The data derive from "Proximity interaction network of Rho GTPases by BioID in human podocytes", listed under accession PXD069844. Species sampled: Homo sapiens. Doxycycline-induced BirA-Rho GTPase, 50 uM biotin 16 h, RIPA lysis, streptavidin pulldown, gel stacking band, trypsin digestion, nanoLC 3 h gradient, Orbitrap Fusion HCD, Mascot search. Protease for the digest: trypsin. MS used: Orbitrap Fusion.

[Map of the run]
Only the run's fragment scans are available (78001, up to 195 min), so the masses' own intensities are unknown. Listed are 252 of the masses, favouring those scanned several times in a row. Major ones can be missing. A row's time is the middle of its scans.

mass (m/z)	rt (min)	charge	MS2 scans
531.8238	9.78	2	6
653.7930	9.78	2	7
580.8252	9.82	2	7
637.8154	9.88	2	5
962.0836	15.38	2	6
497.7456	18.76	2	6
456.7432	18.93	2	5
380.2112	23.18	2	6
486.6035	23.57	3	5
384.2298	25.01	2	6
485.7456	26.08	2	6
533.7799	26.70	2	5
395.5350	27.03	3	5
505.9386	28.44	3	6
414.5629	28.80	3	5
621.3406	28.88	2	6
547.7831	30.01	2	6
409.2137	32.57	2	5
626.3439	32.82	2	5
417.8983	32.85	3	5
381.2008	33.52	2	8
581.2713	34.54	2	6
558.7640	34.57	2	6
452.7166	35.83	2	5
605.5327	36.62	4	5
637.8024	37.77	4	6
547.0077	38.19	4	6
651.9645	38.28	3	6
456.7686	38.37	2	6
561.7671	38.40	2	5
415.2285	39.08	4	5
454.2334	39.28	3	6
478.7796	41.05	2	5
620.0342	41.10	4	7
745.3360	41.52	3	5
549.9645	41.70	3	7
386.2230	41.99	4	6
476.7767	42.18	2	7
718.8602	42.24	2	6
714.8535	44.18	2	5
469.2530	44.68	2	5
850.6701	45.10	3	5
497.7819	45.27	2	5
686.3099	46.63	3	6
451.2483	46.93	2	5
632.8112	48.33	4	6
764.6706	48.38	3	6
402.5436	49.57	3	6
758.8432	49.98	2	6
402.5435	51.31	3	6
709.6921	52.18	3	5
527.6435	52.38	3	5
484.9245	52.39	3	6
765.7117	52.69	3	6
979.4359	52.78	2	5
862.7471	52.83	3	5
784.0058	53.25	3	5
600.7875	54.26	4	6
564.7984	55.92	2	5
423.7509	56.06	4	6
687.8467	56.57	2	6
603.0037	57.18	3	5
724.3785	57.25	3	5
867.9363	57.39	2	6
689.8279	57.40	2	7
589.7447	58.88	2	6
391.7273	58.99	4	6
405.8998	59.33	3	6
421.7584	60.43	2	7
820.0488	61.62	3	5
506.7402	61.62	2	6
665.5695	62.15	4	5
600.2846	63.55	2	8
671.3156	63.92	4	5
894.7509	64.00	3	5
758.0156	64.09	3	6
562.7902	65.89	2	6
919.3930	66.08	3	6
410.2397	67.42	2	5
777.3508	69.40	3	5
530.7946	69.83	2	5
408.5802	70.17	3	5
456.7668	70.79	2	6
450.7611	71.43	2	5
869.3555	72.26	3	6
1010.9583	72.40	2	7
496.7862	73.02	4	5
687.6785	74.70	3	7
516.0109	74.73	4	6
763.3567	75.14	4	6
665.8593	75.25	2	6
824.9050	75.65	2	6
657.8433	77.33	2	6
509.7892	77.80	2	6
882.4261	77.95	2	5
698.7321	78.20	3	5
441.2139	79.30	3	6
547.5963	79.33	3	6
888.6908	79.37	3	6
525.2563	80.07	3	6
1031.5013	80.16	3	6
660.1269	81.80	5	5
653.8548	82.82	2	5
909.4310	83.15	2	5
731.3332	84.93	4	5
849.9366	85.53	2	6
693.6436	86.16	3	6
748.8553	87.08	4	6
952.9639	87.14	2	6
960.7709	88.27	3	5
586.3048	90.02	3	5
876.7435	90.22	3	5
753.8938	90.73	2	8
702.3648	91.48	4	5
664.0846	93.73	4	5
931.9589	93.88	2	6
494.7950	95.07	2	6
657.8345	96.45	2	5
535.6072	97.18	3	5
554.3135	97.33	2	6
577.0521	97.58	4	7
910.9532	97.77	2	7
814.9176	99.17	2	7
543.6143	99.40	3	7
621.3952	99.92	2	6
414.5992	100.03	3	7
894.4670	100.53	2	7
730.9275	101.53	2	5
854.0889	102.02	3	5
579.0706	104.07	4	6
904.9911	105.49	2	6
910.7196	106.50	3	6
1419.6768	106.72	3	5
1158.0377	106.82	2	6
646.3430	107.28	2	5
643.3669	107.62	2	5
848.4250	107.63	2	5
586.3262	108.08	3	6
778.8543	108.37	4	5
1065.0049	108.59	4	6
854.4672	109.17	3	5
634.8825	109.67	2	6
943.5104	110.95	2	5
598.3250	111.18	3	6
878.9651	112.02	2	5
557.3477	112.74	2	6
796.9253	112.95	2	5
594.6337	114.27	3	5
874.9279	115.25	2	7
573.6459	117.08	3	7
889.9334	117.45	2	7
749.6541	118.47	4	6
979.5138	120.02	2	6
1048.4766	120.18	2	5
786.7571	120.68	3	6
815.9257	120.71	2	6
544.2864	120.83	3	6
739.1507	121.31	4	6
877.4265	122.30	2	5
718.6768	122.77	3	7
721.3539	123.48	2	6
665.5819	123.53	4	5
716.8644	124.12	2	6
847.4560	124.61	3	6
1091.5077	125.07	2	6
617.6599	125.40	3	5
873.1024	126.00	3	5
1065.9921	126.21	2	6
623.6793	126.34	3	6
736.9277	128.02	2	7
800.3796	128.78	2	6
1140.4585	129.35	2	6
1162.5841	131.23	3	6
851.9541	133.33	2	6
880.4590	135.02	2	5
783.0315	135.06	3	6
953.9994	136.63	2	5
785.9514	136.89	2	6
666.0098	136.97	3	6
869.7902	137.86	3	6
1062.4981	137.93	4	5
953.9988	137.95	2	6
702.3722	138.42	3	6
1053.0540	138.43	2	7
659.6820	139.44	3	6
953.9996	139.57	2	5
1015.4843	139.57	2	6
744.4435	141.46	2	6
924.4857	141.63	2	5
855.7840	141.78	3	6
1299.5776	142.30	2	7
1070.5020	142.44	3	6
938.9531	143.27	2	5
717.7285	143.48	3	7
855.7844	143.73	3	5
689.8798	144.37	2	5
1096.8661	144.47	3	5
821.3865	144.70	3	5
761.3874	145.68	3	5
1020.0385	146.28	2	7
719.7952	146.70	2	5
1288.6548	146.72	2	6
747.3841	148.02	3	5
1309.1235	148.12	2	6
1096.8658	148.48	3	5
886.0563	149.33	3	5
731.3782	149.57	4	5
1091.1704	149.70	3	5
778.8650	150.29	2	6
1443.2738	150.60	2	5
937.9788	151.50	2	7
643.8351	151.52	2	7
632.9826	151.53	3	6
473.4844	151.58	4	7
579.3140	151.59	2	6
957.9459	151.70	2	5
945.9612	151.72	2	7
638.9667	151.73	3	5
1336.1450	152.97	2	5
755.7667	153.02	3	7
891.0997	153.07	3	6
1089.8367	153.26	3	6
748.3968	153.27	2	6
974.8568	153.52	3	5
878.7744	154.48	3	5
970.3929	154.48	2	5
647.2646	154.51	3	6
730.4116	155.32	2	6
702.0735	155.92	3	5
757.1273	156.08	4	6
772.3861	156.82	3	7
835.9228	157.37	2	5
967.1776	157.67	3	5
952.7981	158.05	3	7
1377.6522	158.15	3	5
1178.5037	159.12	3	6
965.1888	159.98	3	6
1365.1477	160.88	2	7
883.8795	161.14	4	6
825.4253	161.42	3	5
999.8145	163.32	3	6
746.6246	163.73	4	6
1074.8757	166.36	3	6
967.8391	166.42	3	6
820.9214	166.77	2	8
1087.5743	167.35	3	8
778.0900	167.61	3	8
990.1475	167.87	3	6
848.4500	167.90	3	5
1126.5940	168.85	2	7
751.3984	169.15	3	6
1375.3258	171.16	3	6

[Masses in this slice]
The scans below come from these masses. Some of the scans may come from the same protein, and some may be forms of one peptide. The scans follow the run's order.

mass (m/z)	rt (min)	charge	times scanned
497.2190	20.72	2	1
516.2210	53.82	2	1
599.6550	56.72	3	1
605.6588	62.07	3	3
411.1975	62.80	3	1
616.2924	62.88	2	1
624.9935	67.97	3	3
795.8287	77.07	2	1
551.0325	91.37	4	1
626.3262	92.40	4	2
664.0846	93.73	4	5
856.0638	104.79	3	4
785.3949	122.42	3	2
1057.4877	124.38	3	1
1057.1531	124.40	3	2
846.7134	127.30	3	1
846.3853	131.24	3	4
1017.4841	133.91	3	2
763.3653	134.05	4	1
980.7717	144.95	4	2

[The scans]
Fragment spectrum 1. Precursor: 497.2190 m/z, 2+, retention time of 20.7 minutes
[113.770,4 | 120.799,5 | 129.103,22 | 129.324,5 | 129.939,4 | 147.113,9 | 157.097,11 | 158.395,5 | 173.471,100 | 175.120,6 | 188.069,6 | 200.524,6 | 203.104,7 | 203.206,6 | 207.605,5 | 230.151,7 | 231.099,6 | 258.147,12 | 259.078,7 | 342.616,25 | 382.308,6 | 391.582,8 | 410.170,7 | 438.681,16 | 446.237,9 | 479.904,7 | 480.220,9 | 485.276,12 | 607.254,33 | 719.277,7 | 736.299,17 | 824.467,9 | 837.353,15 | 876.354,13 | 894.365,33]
Peptide: VGTEC[Carboxymethyl]GNQK
Est. probability: 0.99
What each peak is:
m/z 147.113: y1
m/z 446.237: y4
m/z 607.254: y5
m/z 736.299: y6
m/z 837.353: y7
m/z 894.365: y8
m/z 157.097: b2
m/z 258.147: b3
m/z 719.277: b7
m/z 410.170: y7-H2O^2
m/z 876.354: y8-H2O
m/z 438.681: y8-H2O^2
m/z 129.103: a2
m/z 230.151: a3
m/z 203.104: internal TE-CO
m/z 231.099: internal TE

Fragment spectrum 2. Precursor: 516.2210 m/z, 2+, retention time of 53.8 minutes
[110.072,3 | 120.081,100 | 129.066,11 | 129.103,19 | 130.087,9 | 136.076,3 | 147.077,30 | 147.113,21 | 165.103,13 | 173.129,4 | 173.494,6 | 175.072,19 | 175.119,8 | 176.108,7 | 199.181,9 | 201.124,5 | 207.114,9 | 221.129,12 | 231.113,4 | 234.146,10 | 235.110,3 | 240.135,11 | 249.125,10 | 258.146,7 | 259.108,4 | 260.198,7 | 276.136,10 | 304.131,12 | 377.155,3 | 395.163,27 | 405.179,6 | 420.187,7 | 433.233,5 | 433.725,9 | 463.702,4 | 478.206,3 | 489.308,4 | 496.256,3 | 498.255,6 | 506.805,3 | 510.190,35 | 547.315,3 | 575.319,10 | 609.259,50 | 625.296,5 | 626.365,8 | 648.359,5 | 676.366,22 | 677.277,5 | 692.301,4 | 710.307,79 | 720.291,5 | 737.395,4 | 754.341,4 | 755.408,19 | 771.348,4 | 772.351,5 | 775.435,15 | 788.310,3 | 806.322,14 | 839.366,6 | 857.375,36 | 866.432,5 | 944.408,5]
Peptide: SSFTVDC[Carboxymethyl]SK
Est. probability: 0.99
What each peak is:
m/z 147.113: y1
m/z 234.146: y2
m/z 395.163: y3
m/z 510.190: y4
m/z 609.259: y5
m/z 710.307: y6
m/z 857.375: y7
m/z 944.408: y8
m/z 175.072: b2
m/z 129.103: y1-H2O
m/z 130.087: y1-NH3
m/z 377.155: y3-H2O
m/z 692.301: y6-H2O
m/z 839.366: y7-H2O
m/z 420.187: y7-H2O^2
m/z 463.702: y8-H2O^2
m/z 304.131: b3-H2O
m/z 405.179: b4-H2O
m/z 147.077: a2
m/z 173.129: internal TV-CO
m/z 201.124: internal TV
m/z 207.114: internal SF-CO
m/z 221.129: internal FT-CO
m/z 231.113: internal FT-H2O
m/z 235.110: internal SF
m/z 249.125: internal FT
m/z 120.081: imm(F)
Probably co-isolated: GTVVTGTLER (2+), giving y1 175.119, b3 258.146, y5 575.319, y6 676.366, y7 775.435

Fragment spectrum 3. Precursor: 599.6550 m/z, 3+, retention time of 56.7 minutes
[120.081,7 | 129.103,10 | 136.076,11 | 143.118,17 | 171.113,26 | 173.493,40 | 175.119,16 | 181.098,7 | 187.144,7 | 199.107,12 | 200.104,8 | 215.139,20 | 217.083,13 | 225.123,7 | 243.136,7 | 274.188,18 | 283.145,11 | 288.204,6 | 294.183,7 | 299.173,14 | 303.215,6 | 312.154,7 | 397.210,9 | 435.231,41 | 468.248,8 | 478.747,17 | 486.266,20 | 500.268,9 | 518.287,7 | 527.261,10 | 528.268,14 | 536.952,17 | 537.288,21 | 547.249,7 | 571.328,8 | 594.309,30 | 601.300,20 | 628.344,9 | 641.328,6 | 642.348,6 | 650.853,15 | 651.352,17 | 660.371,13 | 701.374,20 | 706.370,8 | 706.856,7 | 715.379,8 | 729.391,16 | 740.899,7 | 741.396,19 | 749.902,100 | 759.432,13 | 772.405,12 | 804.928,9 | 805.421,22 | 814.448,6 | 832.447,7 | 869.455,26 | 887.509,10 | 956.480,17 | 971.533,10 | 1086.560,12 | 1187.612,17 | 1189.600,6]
Peptide: VAQPTITDNKD[Dehydrated]GTVTVR
Est. probability: 0.40
Could also be: VAQPTITDNKDGTVT[Dehydrated]VR (0.25); VAQPTITDNKDGT[Dehydrated]VTVR (0.25)
The fragments leave the site open.
What each peak is, taking the likeliest candidate:
m/z 175.119: y1
m/z 274.188: y2
m/z 729.391: y7
m/z 971.533: y9
m/z 486.266: y9^2
m/z 1086.560: y10
m/z 1187.612: y11
m/z 594.309: y11^2
m/z 650.853: y12^2
m/z 701.374: y13^2
m/z 749.902: y14^2
m/z 500.268: y14^3
m/z 171.113: b2
m/z 299.173: b3
m/z 642.348: y12-NH3^2
m/z 740.899: y14-H2O^2
m/z 741.396: y14-NH3^2
m/z 804.928: y15-H2O^2
m/z 805.421: y15-NH3^2
m/z 143.118: a2
m/z 181.098: internal PT-H2O
m/z 187.144: internal TI-CO
m/z 199.107: internal PT
m/z 200.104: internal AQ
m/z 215.139: internal TI
m/z 217.083: internal TD
m/z 528.268: internal PTITD
m/z 651.352: y12^2 iso1

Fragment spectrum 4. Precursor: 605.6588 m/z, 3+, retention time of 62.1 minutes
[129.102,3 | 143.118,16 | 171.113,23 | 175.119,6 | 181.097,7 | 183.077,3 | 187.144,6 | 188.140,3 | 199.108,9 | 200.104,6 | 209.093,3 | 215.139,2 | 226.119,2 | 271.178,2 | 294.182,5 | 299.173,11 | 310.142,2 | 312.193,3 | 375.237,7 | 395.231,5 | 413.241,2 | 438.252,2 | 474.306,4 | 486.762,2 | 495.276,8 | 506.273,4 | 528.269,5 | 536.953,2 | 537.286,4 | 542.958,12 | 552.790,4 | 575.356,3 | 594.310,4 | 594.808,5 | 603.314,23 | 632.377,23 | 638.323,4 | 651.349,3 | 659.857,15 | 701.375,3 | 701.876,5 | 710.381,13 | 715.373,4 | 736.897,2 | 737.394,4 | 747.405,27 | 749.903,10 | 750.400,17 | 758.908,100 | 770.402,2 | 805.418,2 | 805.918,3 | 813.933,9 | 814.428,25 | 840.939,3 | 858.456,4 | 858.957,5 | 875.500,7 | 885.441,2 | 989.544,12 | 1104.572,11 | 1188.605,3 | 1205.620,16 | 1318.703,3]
Peptide: VAQPTITDNKDGTVTVR
Est. probability: 0.99
What each peak is:
m/z 175.119: y1
m/z 375.237: y3
m/z 474.306: y4
m/z 575.356: y5
m/z 632.377: y6
m/z 747.405: y7
m/z 875.500: y8
m/z 438.252: y8^2
m/z 989.544: y9
m/z 495.276: y9^2
m/z 1104.572: y10
m/z 552.790: y10^2
m/z 1205.620: y11
m/z 603.314: y11^2
m/z 1318.703: y12
m/z 659.857: y12^2
m/z 710.381: y13^2
m/z 758.908: y14^2
m/z 506.273: y14^3
m/z 858.456: y16^2
m/z 171.113: b2
m/z 299.173: b3
m/z 486.762: y9-NH3^2
m/z 594.310: y11-H2O^2
m/z 651.349: y12-NH3^2
m/z 701.375: y13-H2O^2
m/z 749.903: y14-H2O^2
m/z 750.400: y14-NH3^2
m/z 813.933: y15-H2O^2
m/z 814.428: y15-NH3^2
m/z 143.118: a2
m/z 271.178: a3
m/z 181.097: internal PT-H2O
m/z 187.144: internal TI-CO
m/z 199.108: internal PT
m/z 200.104: internal AQ
m/z 215.139: internal TI
m/z 226.119: internal QP
m/z 294.182: internal PTI-H2O
m/z 312.193: internal PTI
m/z 413.241: internal PTIT
m/z 528.269: internal PTITD
m/z 594.808: y11-H2O^2 iso1
m/z 701.876: y13-H2O^2 iso1
m/z 858.957: y16^2 iso1

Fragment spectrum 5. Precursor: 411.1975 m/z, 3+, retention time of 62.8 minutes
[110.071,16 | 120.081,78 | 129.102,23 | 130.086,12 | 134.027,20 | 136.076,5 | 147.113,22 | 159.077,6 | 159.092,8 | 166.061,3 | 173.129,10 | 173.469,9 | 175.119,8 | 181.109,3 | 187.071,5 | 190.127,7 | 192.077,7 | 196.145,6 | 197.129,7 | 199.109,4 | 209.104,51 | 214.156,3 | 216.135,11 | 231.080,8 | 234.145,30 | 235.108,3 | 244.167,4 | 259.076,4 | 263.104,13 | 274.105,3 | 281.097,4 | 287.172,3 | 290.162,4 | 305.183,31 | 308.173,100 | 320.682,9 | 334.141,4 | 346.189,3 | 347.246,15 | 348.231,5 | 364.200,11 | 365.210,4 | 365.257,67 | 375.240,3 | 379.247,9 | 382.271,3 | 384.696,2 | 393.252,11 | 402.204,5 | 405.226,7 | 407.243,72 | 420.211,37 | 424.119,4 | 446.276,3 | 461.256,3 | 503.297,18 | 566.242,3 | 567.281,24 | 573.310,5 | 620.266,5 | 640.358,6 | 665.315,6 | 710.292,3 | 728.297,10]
Peptide: AHVVPC[Carboxymethyl]FDASK
Est. probability: 0.99
What each peak is:
m/z 147.113: y1
m/z 234.145: y2
m/z 305.183: y3
m/z 420.211: y4
m/z 567.281: y5
m/z 728.297: y6
m/z 209.104: b2
m/z 308.173: b3
m/z 407.243: b4
m/z 665.315: b6
m/z 129.102: y1-H2O
m/z 130.086: y1-NH3
m/z 216.135: y2-H2O
m/z 287.172: y3-H2O
m/z 402.204: y4-H2O
m/z 710.292: y6-H2O
m/z 290.162: b3-H2O
m/z 181.109: a2
m/z 379.247: a4
m/z 159.077: internal AS
m/z 187.071: internal DA
m/z 197.129: internal VP
m/z 231.080: internal PC[Carboxymethyl]-CO
m/z 235.108: internal FD-CO
m/z 259.076: internal PC[Carboxymethyl]
m/z 263.104: internal FD
m/z 274.105: internal DAS
m/z 334.141: internal FDA
m/z 424.119: internal C[Carboxymethyl]FD
m/z 110.071: imm(H)
m/z 120.081: imm(F)

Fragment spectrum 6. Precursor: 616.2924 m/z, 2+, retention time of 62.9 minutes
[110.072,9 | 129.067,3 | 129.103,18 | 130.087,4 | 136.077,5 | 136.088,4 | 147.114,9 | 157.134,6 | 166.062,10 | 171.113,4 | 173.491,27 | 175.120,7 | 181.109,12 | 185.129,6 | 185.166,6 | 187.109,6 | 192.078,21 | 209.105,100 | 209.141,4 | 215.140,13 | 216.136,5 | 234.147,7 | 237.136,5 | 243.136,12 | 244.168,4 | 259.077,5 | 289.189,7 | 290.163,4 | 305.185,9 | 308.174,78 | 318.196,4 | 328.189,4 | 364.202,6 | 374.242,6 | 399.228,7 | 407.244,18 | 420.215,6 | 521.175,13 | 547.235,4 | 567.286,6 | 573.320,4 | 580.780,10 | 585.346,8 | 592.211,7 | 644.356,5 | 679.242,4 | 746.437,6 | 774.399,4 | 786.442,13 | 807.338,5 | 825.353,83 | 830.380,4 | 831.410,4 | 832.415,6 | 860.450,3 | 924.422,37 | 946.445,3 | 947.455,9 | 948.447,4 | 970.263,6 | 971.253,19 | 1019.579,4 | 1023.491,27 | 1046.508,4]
Same neutral mass as scan 5, in a different charge state and at about the same time. Recurring here: scan 5's b2, b3, b4, y1, y2, y3, y4 and y5.
Peptide: AHVVPC[Carboxymethyl]FDASK
Est. probability: 0.99
What each peak is:
m/z 147.114: y1
m/z 234.147: y2
m/z 305.185: y3
m/z 420.215: y4
m/z 567.286: y5
m/z 825.353: y7
m/z 924.422: y8
m/z 1023.491: y9
m/z 580.780: y10^2
m/z 209.105: b2
m/z 308.174: b3
m/z 407.244: b4
m/z 129.103: y1-H2O
m/z 130.087: y1-NH3
m/z 216.136: y2-H2O
m/z 807.338: y7-H2O
m/z 290.163: b3-H2O
m/z 181.109: a2
m/z 209.141: internal HV-CO
m/z 237.136: internal HV
m/z 259.077: internal PC[Carboxymethyl]
m/z 521.175: internal PC[Carboxymethyl]FD
m/z 592.211: internal PC[Carboxymethyl]FDA
m/z 679.242: internal PC[Carboxymethyl]FDAS
m/z 110.072: imm(H)

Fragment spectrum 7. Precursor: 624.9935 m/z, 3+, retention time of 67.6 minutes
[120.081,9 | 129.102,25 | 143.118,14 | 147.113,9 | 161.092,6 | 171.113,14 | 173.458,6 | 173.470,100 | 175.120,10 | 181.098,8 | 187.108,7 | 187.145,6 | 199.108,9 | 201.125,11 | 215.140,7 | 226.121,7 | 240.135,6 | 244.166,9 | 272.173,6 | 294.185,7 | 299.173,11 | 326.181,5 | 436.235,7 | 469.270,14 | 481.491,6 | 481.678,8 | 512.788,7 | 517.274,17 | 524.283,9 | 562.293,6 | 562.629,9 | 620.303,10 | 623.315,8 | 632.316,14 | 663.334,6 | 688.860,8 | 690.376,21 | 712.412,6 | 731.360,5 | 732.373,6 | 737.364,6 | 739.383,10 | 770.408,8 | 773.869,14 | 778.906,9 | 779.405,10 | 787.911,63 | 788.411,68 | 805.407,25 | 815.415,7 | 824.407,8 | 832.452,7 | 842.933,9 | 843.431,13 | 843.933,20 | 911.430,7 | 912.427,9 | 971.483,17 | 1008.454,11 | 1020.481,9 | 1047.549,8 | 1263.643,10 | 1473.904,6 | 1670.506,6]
Peptide: no reliable match

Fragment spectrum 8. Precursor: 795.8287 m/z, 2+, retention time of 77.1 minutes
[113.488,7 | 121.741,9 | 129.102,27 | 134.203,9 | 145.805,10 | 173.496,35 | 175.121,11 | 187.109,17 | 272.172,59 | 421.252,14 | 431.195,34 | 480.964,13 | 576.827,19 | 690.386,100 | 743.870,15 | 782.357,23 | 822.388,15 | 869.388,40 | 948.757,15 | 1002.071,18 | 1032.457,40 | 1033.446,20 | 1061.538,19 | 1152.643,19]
Peptide: DNGNGTYSC[Carboxymethyl]SYVPR
Est. probability: 0.90
What each peak is:
m/z 175.121: y1
m/z 272.172: y2
m/z 782.357: y6
m/z 869.388: y7
m/z 1032.457: y8

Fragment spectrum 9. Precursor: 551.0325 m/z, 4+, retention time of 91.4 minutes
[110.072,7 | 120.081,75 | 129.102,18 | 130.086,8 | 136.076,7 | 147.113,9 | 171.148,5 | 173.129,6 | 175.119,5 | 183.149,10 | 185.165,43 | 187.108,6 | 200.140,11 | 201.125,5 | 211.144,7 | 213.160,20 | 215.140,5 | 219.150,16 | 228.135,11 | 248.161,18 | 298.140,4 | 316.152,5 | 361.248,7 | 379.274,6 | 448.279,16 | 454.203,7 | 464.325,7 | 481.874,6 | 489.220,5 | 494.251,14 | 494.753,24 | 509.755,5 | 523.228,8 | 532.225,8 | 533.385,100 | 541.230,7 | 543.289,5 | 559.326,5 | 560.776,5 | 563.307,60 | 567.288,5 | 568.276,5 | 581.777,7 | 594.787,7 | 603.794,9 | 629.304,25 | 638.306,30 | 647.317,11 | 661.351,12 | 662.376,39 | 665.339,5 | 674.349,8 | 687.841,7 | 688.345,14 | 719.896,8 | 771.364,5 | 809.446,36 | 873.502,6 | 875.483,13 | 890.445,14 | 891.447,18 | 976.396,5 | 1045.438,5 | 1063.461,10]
Peptide: LVSN[Deamidated]HSLHETSSVFVDSLTK
Est. probability: 0.90
What each peak is:
m/z 147.113: y1
m/z 248.161: y2
m/z 361.248: y3
m/z 448.279: y4
m/z 563.307: y5
m/z 662.376: y6
m/z 809.446: y7
m/z 213.160: b2
m/z 509.755: b9^2
m/z 603.794: b11^2
m/z 647.317: b12^2
m/z 129.102: y1-H2O
m/z 130.086: y1-NH3
m/z 594.787: b11-H2O^2
m/z 638.306: b12-H2O^2
m/z 687.841: b13-H2O^2
m/z 185.165: a2
m/z 173.129: internal SL-CO
m/z 187.108: internal VS
m/z 201.125: internal SL
m/z 215.140: internal LT
m/z 298.140: internal DSL-H2O
m/z 316.152: internal DSL
m/z 110.072: imm(H)
m/z 120.081: imm(F)

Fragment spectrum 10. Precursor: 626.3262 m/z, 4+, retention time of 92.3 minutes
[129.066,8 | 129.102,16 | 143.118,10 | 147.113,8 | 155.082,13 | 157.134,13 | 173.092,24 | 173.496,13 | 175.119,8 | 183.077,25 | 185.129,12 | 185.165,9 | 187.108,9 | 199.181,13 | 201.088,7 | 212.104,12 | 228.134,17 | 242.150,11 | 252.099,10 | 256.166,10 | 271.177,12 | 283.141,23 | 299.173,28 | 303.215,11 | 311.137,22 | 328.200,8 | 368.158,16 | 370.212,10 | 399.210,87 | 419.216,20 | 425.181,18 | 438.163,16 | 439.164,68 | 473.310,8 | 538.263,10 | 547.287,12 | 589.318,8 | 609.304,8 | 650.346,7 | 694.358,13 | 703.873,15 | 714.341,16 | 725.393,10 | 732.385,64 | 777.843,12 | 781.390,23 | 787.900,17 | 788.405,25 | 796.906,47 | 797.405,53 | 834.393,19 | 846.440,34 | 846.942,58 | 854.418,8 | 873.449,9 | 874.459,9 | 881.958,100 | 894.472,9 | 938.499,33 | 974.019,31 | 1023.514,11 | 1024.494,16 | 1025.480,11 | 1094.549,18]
Peptide: EAGAGGLAIAVEGPSKAEISFEDRK
Est. probability: 0.99
What each peak is:
m/z 147.113: y1
m/z 303.215: y2
m/z 547.287: y4
m/z 694.358: y5
m/z 781.390: y6
m/z 894.472: y7
m/z 1023.514: y8
m/z 1094.549: y9
m/z 703.873: y12^2
m/z 732.385: y13^2
m/z 796.906: y14^2
m/z 846.440: y15^2
m/z 881.958: y16^2
m/z 938.499: y17^2
m/z 974.019: y18^2
m/z 725.393: y21^3
m/z 201.088: b2
m/z 129.102: y1-H2O
m/z 787.900: y14-H2O^2
m/z 873.449: y16-NH3^2
m/z 183.077: b2-H2O
m/z 311.137: b4-H2O
m/z 368.158: b5-H2O
m/z 425.181: b6-H2O
m/z 538.263: b7-H2O
m/z 609.304: b8-H2O
m/z 173.092: a2
m/z 129.066: internal AG
m/z 155.082: internal GP
m/z 157.134: internal LA-CO
m/z 185.129: internal LA
m/z 228.134: internal GGL
m/z 242.150: internal GLA
m/z 256.166: internal AIA
m/z 299.173: internal AGGL
m/z 370.212: internal GPSK
m/z 788.405: y14-H2O^2 iso1
m/z 797.405: y14^2 iso1
m/z 846.942: y15^2 iso1

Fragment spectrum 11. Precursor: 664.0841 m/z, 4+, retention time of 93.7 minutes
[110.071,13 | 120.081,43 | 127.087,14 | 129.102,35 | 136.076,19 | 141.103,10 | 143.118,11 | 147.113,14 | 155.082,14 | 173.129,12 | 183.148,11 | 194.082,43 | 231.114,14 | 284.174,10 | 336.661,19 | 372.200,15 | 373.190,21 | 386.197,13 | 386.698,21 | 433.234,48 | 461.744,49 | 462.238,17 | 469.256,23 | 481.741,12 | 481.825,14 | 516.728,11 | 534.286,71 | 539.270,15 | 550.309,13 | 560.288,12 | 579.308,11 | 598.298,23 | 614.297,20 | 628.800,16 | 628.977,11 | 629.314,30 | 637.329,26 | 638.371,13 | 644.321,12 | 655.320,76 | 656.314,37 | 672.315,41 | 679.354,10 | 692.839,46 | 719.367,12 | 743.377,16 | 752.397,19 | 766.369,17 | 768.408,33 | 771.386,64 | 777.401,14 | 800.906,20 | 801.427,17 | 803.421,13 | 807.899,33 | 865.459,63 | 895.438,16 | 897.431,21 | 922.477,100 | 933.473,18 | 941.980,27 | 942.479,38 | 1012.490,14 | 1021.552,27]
Peptide: YK[Carboxymethyl]GQHVPGSPFQFTVGPLGEGGAHK
Est. probability: 0.70
What each peak is:
m/z 147.113: y1
m/z 284.174: y2
m/z 469.256: y5
m/z 598.298: y6
m/z 655.320: y7
m/z 768.408: y8
m/z 865.459: y9
m/z 433.234: y9^2
m/z 922.477: y10
m/z 461.744: y10^2
m/z 1021.552: y11
m/z 941.980: y19^2
m/z 672.315: b5
m/z 336.661: b5^2
m/z 771.386: b6
m/z 386.197: b6^2
m/z 1012.490: b9
m/z 692.839: b12^2
m/z 766.369: b13^2
m/z 629.314: b17^3
m/z 129.102: y1-H2O
m/z 933.473: y19-NH3^2
m/z 807.899: b14-H2O^2
m/z 644.321: a5
m/z 127.087: internal PG-CO
m/z 155.082: internal PG
m/z 373.190: internal PFQ
m/z 614.297: internal PGSPFQ
m/z 110.071: imm(H)
m/z 120.081: imm(F)
m/z 136.076: imm(Y)
m/z 942.479: y19^2 iso1

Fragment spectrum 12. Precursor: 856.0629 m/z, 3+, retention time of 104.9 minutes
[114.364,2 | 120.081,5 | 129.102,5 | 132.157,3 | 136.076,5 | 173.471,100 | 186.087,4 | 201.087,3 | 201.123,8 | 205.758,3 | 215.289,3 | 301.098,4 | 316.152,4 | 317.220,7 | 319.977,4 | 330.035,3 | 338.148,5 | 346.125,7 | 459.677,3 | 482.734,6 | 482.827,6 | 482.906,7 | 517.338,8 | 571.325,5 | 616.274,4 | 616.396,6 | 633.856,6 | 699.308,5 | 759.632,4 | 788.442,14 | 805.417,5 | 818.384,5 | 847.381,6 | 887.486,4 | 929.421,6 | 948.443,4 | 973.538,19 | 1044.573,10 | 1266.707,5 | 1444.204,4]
Peptide: AHEPTYFTVDC[Carboxymethyl]AEAGQGDVSIGIK
Est. probability: 0.90
What each peak is:
m/z 317.220: y3
m/z 517.338: y5
m/z 973.538: y10
m/z 1044.573: y11
m/z 338.148: b3
m/z 699.308: b6
m/z 129.102: y1-H2O
m/z 929.421: b8-H2O
m/z 316.152: internal TVD
m/z 120.081: imm(F)
m/z 136.076: imm(Y)

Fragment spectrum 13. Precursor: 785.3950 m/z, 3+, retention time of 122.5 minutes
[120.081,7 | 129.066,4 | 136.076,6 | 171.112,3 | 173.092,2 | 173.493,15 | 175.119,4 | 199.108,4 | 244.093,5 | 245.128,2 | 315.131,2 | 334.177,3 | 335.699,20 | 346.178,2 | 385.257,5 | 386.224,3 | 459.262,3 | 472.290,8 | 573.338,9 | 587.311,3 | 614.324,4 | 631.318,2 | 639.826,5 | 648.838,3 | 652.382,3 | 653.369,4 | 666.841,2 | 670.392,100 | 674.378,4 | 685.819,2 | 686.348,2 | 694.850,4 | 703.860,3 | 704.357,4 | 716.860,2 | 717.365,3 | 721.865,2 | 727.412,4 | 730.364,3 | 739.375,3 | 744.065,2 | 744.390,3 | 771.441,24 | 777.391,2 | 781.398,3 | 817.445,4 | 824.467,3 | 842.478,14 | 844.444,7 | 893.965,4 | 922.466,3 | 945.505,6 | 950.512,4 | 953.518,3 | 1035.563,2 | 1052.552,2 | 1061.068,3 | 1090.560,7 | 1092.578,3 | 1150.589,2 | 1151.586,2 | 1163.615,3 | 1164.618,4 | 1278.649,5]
Peptide: [Acetyl]-GAGSYTIM[Oxidation]VLFADQATPTSPIR
Est. probability: 0.35
What each peak is:
m/z 175.119: y1
m/z 385.257: y3
m/z 472.290: y4
m/z 573.338: y5
m/z 670.392: y6
m/z 335.699: y6^2
m/z 771.441: y7
m/z 386.224: y7^2
m/z 842.478: y8
m/z 315.131: b4
m/z 652.382: y6-H2O
m/z 653.369: y6-NH3
m/z 824.467: y8-H2O
m/z 953.518: y9-NH3
m/z 129.066: internal AG
m/z 171.112: internal TP-CO
m/z 173.092: internal AT
m/z 199.108: internal TP
m/z 244.093: internal DQ
m/z 120.081: imm(F)
m/z 136.076: imm(Y)

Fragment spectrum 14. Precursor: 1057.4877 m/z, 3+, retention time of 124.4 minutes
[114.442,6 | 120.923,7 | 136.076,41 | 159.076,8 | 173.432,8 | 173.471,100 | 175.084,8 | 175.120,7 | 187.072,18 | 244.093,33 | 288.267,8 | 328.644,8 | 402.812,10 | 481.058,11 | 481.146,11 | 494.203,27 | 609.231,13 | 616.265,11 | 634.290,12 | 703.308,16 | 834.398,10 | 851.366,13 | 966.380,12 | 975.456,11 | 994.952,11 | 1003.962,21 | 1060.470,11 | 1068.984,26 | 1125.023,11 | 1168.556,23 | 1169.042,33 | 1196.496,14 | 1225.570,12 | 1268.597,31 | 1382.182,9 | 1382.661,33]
Peptide: DAGYGGLSLSIEGPSKVDINTEDLEDGTC[Carboxymethyl]R isolated at M+1
Est. probability: 0.90
What each peak is:
m/z 175.120: y1
m/z 494.203: y4
m/z 609.231: y5
m/z 851.366: y7
m/z 966.380: y8
m/z 1196.496: y10
m/z 975.456: y17^2
m/z 1003.962: y18^2
m/z 1125.023: y20^2
m/z 1168.556: y21^2
m/z 1268.597: y23^2
m/z 1382.182: y26^2
m/z 187.072: b2
m/z 244.093: b3
m/z 634.290: b7
m/z 834.398: b9
m/z 994.952: y18-H2O^2
m/z 616.265: b7-H2O
m/z 703.308: b8-H2O
m/z 159.076: a2
m/z 136.076: imm(Y)

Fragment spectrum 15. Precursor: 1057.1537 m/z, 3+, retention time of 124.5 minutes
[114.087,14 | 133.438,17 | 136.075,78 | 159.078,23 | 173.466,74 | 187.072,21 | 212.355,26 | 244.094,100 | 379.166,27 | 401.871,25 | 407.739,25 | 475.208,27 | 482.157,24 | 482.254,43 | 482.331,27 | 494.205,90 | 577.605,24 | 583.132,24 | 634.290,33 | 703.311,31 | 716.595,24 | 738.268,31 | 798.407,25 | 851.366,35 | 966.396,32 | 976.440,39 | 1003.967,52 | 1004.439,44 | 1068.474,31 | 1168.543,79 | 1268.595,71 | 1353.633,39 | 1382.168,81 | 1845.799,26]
Peptide: DAGYGGLSLSIEGPSKVDINTEDLEDGTC[Carboxymethyl]R
Est. probability: 0.90
What each peak is:
m/z 494.205: y4
m/z 738.268: y6
m/z 851.366: y7
m/z 966.396: y8
m/z 1003.967: y18^2
m/z 1068.474: y19^2
m/z 1168.543: y21^2
m/z 1268.595: y23^2
m/z 1353.633: y25^2
m/z 1382.168: y26^2
m/z 187.072: b2
m/z 244.094: b3
m/z 634.290: b7
m/z 703.311: b8-H2O
m/z 159.078: a2
m/z 136.075: imm(Y)

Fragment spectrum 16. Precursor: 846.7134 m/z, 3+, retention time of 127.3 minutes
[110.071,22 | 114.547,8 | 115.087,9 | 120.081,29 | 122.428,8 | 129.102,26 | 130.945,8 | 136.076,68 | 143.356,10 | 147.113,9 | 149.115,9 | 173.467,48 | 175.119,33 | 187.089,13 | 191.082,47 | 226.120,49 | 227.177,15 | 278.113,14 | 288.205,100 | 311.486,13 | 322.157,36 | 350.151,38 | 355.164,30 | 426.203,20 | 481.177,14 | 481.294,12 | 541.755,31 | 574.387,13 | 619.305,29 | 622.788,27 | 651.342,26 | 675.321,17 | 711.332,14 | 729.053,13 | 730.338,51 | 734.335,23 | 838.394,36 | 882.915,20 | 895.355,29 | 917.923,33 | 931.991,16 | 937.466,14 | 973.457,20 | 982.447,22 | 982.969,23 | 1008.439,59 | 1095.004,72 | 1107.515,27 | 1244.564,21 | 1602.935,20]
Peptide: YWPQEAGEYAVHVLC[Carboxymethyl]N[Deamidated]SEDIR
Est. probability: 0.99
What each peak is:
m/z 175.119: y1
m/z 288.205: y2
m/z 619.305: y5
m/z 734.335: y6
m/z 895.355: y7
m/z 1008.439: y8
m/z 1107.515: y9
m/z 1244.564: y10
m/z 622.788: y10^2
m/z 917.923: y16^2
m/z 982.447: y17^2
m/z 1095.004: y19^2
m/z 730.338: y19^3
m/z 350.151: b2
m/z 973.457: y17-H2O^2
m/z 322.157: a2
m/z 226.120: internal PQ
m/z 355.164: internal PQE
m/z 426.203: internal PQEA
m/z 110.071: imm(H)
m/z 136.076: imm(Y)

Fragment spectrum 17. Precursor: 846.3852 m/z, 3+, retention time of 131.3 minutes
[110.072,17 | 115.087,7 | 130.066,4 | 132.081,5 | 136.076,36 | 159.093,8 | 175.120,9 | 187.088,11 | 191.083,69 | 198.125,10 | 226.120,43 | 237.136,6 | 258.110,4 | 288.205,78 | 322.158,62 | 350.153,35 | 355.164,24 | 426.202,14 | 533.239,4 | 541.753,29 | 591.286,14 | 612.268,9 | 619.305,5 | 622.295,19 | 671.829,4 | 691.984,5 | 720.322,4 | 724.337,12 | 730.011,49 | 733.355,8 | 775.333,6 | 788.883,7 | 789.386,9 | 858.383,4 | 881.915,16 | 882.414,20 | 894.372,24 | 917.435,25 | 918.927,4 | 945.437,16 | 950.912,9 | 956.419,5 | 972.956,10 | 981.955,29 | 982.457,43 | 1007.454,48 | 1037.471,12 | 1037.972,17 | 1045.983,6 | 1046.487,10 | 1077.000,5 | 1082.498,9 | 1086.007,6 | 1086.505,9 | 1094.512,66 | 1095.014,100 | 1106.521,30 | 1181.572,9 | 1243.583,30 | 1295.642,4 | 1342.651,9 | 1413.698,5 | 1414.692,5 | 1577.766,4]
Against scan 16, this peptide measures about 0.98 Da lighter. Shared peaks include scan 16's b2, y1, y2 and y5. Shifted by that mass: that scan's y6 to 733.355, y7 to 894.372, y8 to 1007.454, y9 to 1106.521, y10 to 1243.583.
Peptide: YWPQEAGEYAVHVLC[Carboxymethyl]NSEDIR
Est. probability: 0.99
What each peak is:
m/z 175.120: y1
m/z 288.205: y2
m/z 619.305: y5
m/z 733.355: y6
m/z 894.372: y7
m/z 1007.454: y8
m/z 1106.521: y9
m/z 1243.583: y10
m/z 622.295: y10^2
m/z 1342.651: y11
m/z 671.829: y11^2
m/z 1413.698: y12
m/z 788.883: y13^2
m/z 881.915: y15^2
m/z 917.435: y16^2
m/z 981.955: y17^2
m/z 1045.983: y18^2
m/z 1094.512: y19^2
m/z 730.011: y19^3
m/z 350.153: b2
m/z 972.956: y17-H2O^2
m/z 1037.471: y18-NH3^2
m/z 1086.007: y19-NH3^2
m/z 322.158: a2
m/z 198.125: internal PQ-CO
m/z 226.120: internal PQ
m/z 237.136: internal VH
m/z 258.110: internal QE
m/z 355.164: internal PQE
m/z 426.202: internal PQEA
m/z 612.268: internal PQEAGE
m/z 110.072: imm(H)
m/z 136.076: imm(Y)
m/z 159.093: imm(W)
m/z 789.386: y13^2 iso1
m/z 882.414: y15^2 iso1
m/z 982.457: y17^2 iso1
m/z 1037.972: y18-NH3^2 iso1
m/z 1046.487: y18^2 iso1
m/z 1086.505: y19-NH3^2 iso1
m/z 1095.014: y19^2 iso1
m/z 1414.692: y12 iso1

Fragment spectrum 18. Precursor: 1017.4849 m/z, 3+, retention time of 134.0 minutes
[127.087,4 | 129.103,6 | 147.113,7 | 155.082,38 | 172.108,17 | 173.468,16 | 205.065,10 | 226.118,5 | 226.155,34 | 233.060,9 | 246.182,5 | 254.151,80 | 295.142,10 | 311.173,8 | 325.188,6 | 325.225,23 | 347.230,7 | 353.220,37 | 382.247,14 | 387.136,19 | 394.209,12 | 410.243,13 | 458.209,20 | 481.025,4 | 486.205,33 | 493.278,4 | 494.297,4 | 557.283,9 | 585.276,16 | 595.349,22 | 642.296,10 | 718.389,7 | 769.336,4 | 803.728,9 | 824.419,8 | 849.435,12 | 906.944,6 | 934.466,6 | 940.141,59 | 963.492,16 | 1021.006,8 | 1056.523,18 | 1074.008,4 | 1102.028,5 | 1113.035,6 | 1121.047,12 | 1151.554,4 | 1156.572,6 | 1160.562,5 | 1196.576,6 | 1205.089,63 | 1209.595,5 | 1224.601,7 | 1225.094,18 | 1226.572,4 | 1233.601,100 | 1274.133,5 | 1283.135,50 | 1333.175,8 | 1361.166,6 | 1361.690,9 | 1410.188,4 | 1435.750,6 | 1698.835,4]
Peptide: C[Carboxymethyl]APGVVGPAEADIDFDIIRNDNDTFTVK
Est. probability: 0.99
What each peak is:
m/z 147.113: y1
m/z 246.182: y2
m/z 347.230: y3
m/z 494.297: y4
m/z 595.349: y5
m/z 824.419: y7
m/z 1209.595: y10
m/z 1435.750: y12
m/z 718.389: y12^2
m/z 849.435: y14^2
m/z 906.944: y15^2
m/z 963.492: y16^2
m/z 1021.006: y17^2
m/z 1121.047: y19^2
m/z 1156.572: y20^2
m/z 1205.089: y21^2
m/z 1233.601: y22^2
m/z 1283.135: y23^2
m/z 1361.166: y25^2
m/z 940.141: y26^3
m/z 233.060: b2
m/z 387.136: b4
m/z 486.205: b5
m/z 585.276: b6
m/z 642.296: b7
m/z 1056.523: b20^2
m/z 129.103: y1-H2O
m/z 1196.576: y21-NH3^2
m/z 1224.601: y22-H2O^2
m/z 1225.094: y22-NH3^2
m/z 1274.133: y23-H2O^2
m/z 205.065: a2
m/z 458.209: a5
m/z 557.283: a6
m/z 127.087: internal PG-CO
m/z 155.082: internal PG
m/z 226.118: internal APG
m/z 254.151: internal PGV
m/z 325.188: internal APGV
m/z 353.220: internal PGVV
m/z 410.243: internal PGVVG

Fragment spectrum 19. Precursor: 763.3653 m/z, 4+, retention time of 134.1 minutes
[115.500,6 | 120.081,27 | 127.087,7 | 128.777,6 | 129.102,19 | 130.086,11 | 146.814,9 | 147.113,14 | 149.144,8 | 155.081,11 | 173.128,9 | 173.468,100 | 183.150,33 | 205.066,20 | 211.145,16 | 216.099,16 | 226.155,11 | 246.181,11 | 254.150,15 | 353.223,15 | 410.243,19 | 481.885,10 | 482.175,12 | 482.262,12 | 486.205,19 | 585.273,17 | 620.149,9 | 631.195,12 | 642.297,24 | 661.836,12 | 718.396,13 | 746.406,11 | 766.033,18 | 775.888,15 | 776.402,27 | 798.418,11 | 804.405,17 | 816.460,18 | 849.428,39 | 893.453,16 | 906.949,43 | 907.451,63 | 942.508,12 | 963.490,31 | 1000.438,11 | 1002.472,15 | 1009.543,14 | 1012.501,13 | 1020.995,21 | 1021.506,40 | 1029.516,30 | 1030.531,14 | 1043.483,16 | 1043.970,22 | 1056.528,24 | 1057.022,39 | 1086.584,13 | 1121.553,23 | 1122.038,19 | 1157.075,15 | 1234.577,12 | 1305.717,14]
The same neutral mass as scan 18, at another charge and at about the same time. Recurring here: that scan's b6, b7, y1, y2, y14^2, y15^2, y16^2 and y17^2.
Peptide: C[Carboxymethyl]APGVVGPAEADIDFDIIRNDNDTFTVK
Est. probability: 0.90
What each peak is:
m/z 147.113: y1
m/z 246.181: y2
m/z 661.836: y11^2
m/z 775.888: y13^2
m/z 849.428: y14^2
m/z 906.949: y15^2
m/z 963.490: y16^2
m/z 1020.995: y17^2
m/z 1056.528: y18^2
m/z 486.205: b5
m/z 585.273: b6
m/z 642.297: b7
m/z 129.102: y1-H2O
m/z 130.086: y1-NH3
m/z 1012.501: y17-NH3^2
m/z 205.066: a2
m/z 254.150: internal PGV
m/z 410.243: internal PGVVG
m/z 120.081: imm(F)
m/z 907.451: y15^2 iso1
m/z 1057.022: y18^2 iso1

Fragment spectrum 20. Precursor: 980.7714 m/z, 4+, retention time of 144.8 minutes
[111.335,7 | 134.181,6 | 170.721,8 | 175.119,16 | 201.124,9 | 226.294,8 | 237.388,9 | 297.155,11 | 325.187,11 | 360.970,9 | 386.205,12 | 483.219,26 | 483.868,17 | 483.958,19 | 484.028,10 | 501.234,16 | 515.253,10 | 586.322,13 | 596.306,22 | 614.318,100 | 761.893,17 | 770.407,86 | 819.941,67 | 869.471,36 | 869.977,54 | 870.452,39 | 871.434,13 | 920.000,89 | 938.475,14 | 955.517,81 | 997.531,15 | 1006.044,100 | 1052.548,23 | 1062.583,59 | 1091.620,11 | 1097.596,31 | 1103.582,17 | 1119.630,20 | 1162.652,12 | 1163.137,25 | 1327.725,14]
Peptide: VGSAADIPINISETDLSLLTATVVPPSGREEPC[Carboxymethyl]LLKR
Est. probability: 0.90
What each peak is:
m/z 175.119: y1
m/z 770.407: y13^2
m/z 819.941: y14^2
m/z 869.471: y15^2
m/z 920.000: y16^2
m/z 955.517: y17^2
m/z 1006.044: y18^2
m/z 1062.583: y19^2
m/z 1162.652: y21^2
m/z 386.205: b5
m/z 501.234: b6
m/z 614.318: b7
m/z 761.893: y13-NH3^2
m/z 997.531: y18-NH3^2
m/z 297.155: b4-H2O
m/z 483.219: b6-H2O
m/z 596.306: b7-H2O
m/z 586.322: a7
m/z 201.124: internal IS
m/z 325.187: internal PIN
m/z 869.977: y15^2 iso1

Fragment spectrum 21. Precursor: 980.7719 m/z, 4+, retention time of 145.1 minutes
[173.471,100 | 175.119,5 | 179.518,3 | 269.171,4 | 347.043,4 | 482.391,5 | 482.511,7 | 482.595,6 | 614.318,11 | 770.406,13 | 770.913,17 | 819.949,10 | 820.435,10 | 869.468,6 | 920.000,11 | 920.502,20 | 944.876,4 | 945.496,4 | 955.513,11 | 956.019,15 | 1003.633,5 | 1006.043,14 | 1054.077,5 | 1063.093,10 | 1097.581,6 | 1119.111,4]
Same precursor as scan 20 and at about the same time. The peaks in common include that scan's b7, y1, y13^2, y14^2, y15^2, y16^2, y17^2 and y18^2.
Peptide: VGSAADIPINISETDLSLLTATVVPPSGREEPC[Carboxymethyl]LLKR
Est. probability: 0.90
What each peak is:
m/z 175.119: y1
m/z 770.406: y13^2
m/z 819.949: y14^2
m/z 869.468: y15^2
m/z 920.000: y16^2
m/z 955.513: y17^2
m/z 1006.043: y18^2
m/z 1119.111: y20^2
m/z 614.318: b7
m/z 1054.077: y19-NH3^2
m/z 920.502: b10-H2O
m/z 770.913: y13^2 iso1
m/z 956.019: y17^2 iso1

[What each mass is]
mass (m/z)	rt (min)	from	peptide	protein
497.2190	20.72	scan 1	VGTEC[Carboxymethyl]GNQK	FLNA
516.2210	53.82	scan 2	SSFTVDC[Carboxymethyl]SK	FLNA
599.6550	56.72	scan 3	VAQPTITDNKD[Dehydrated]GTVTVR (site uncertain)	FLNA
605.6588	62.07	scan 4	VAQPTITDNKDGTVTVR	FLNA
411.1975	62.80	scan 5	AHVVPC[Carboxymethyl]FDASK	FLNA
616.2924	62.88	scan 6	AHVVPC[Carboxymethyl]FDASK	FLNA
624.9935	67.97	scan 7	not assigned	-
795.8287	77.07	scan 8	DNGNGTYSC[Carboxymethyl]SYVPR	FLNA
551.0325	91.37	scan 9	LVSN[Deamidated]HSLHETSSVFVDSLTK	FLNA
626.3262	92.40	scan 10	EAGAGGLAIAVEGPSKAEISFEDRK	FLNA
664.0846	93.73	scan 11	YK[Carboxymethyl]GQHVPGSPFQFTVGPLGEGGAHK (uncertain)	FLNA, if the peptide is right
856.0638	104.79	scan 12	AHEPTYFTVDC[Carboxymethyl]AEAGQGDVSIGIK	FLNA
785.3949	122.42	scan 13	[Acetyl]-GAGSYTIM[Oxidation]VLFADQATPTSPIR (only a guess)	FLNA, if the peptide is right
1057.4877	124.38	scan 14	DAGYGGLSLSIEGPSKVDINTEDLEDGTC[Carboxymethyl]R isolated at M+1	FLNA
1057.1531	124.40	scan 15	DAGYGGLSLSIEGPSKVDINTEDLEDGTC[Carboxymethyl]R	FLNA
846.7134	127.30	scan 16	YWPQEAGEYAVHVLC[Carboxymethyl]N[Deamidated]SEDIR	FLNA
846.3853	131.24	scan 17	YWPQEAGEYAVHVLC[Carboxymethyl]NSEDIR	FLNA
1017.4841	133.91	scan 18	C[Carboxymethyl]APGVVGPAEADIDFDIIRNDNDTFTVK	FLNA
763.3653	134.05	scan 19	C[Carboxymethyl]APGVVGPAEADIDFDIIRNDNDTFTVK	FLNA
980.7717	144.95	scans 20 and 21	VGSAADIPINISETDLSLLTATVVPPSGREEPC[Carboxymethyl]LLKR	FLNA

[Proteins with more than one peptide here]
- Scans 1, 2, 3, 4, 5, 6, 8, 9, 10, 12, 14, 15, 16, 17, 18, 19, 20 and 21: 12 peptides of Filamin-A (FLNA, P21333). These scans cover residues 570-578, 635-655, 725-738, 786-837, 1152-1162, 1815-1831, 1965-2001, 2074-2103, 2265-2289, 2521-2540 and 2576-2584 of its 2647 residues. Scans 11 and 13 may belong here too.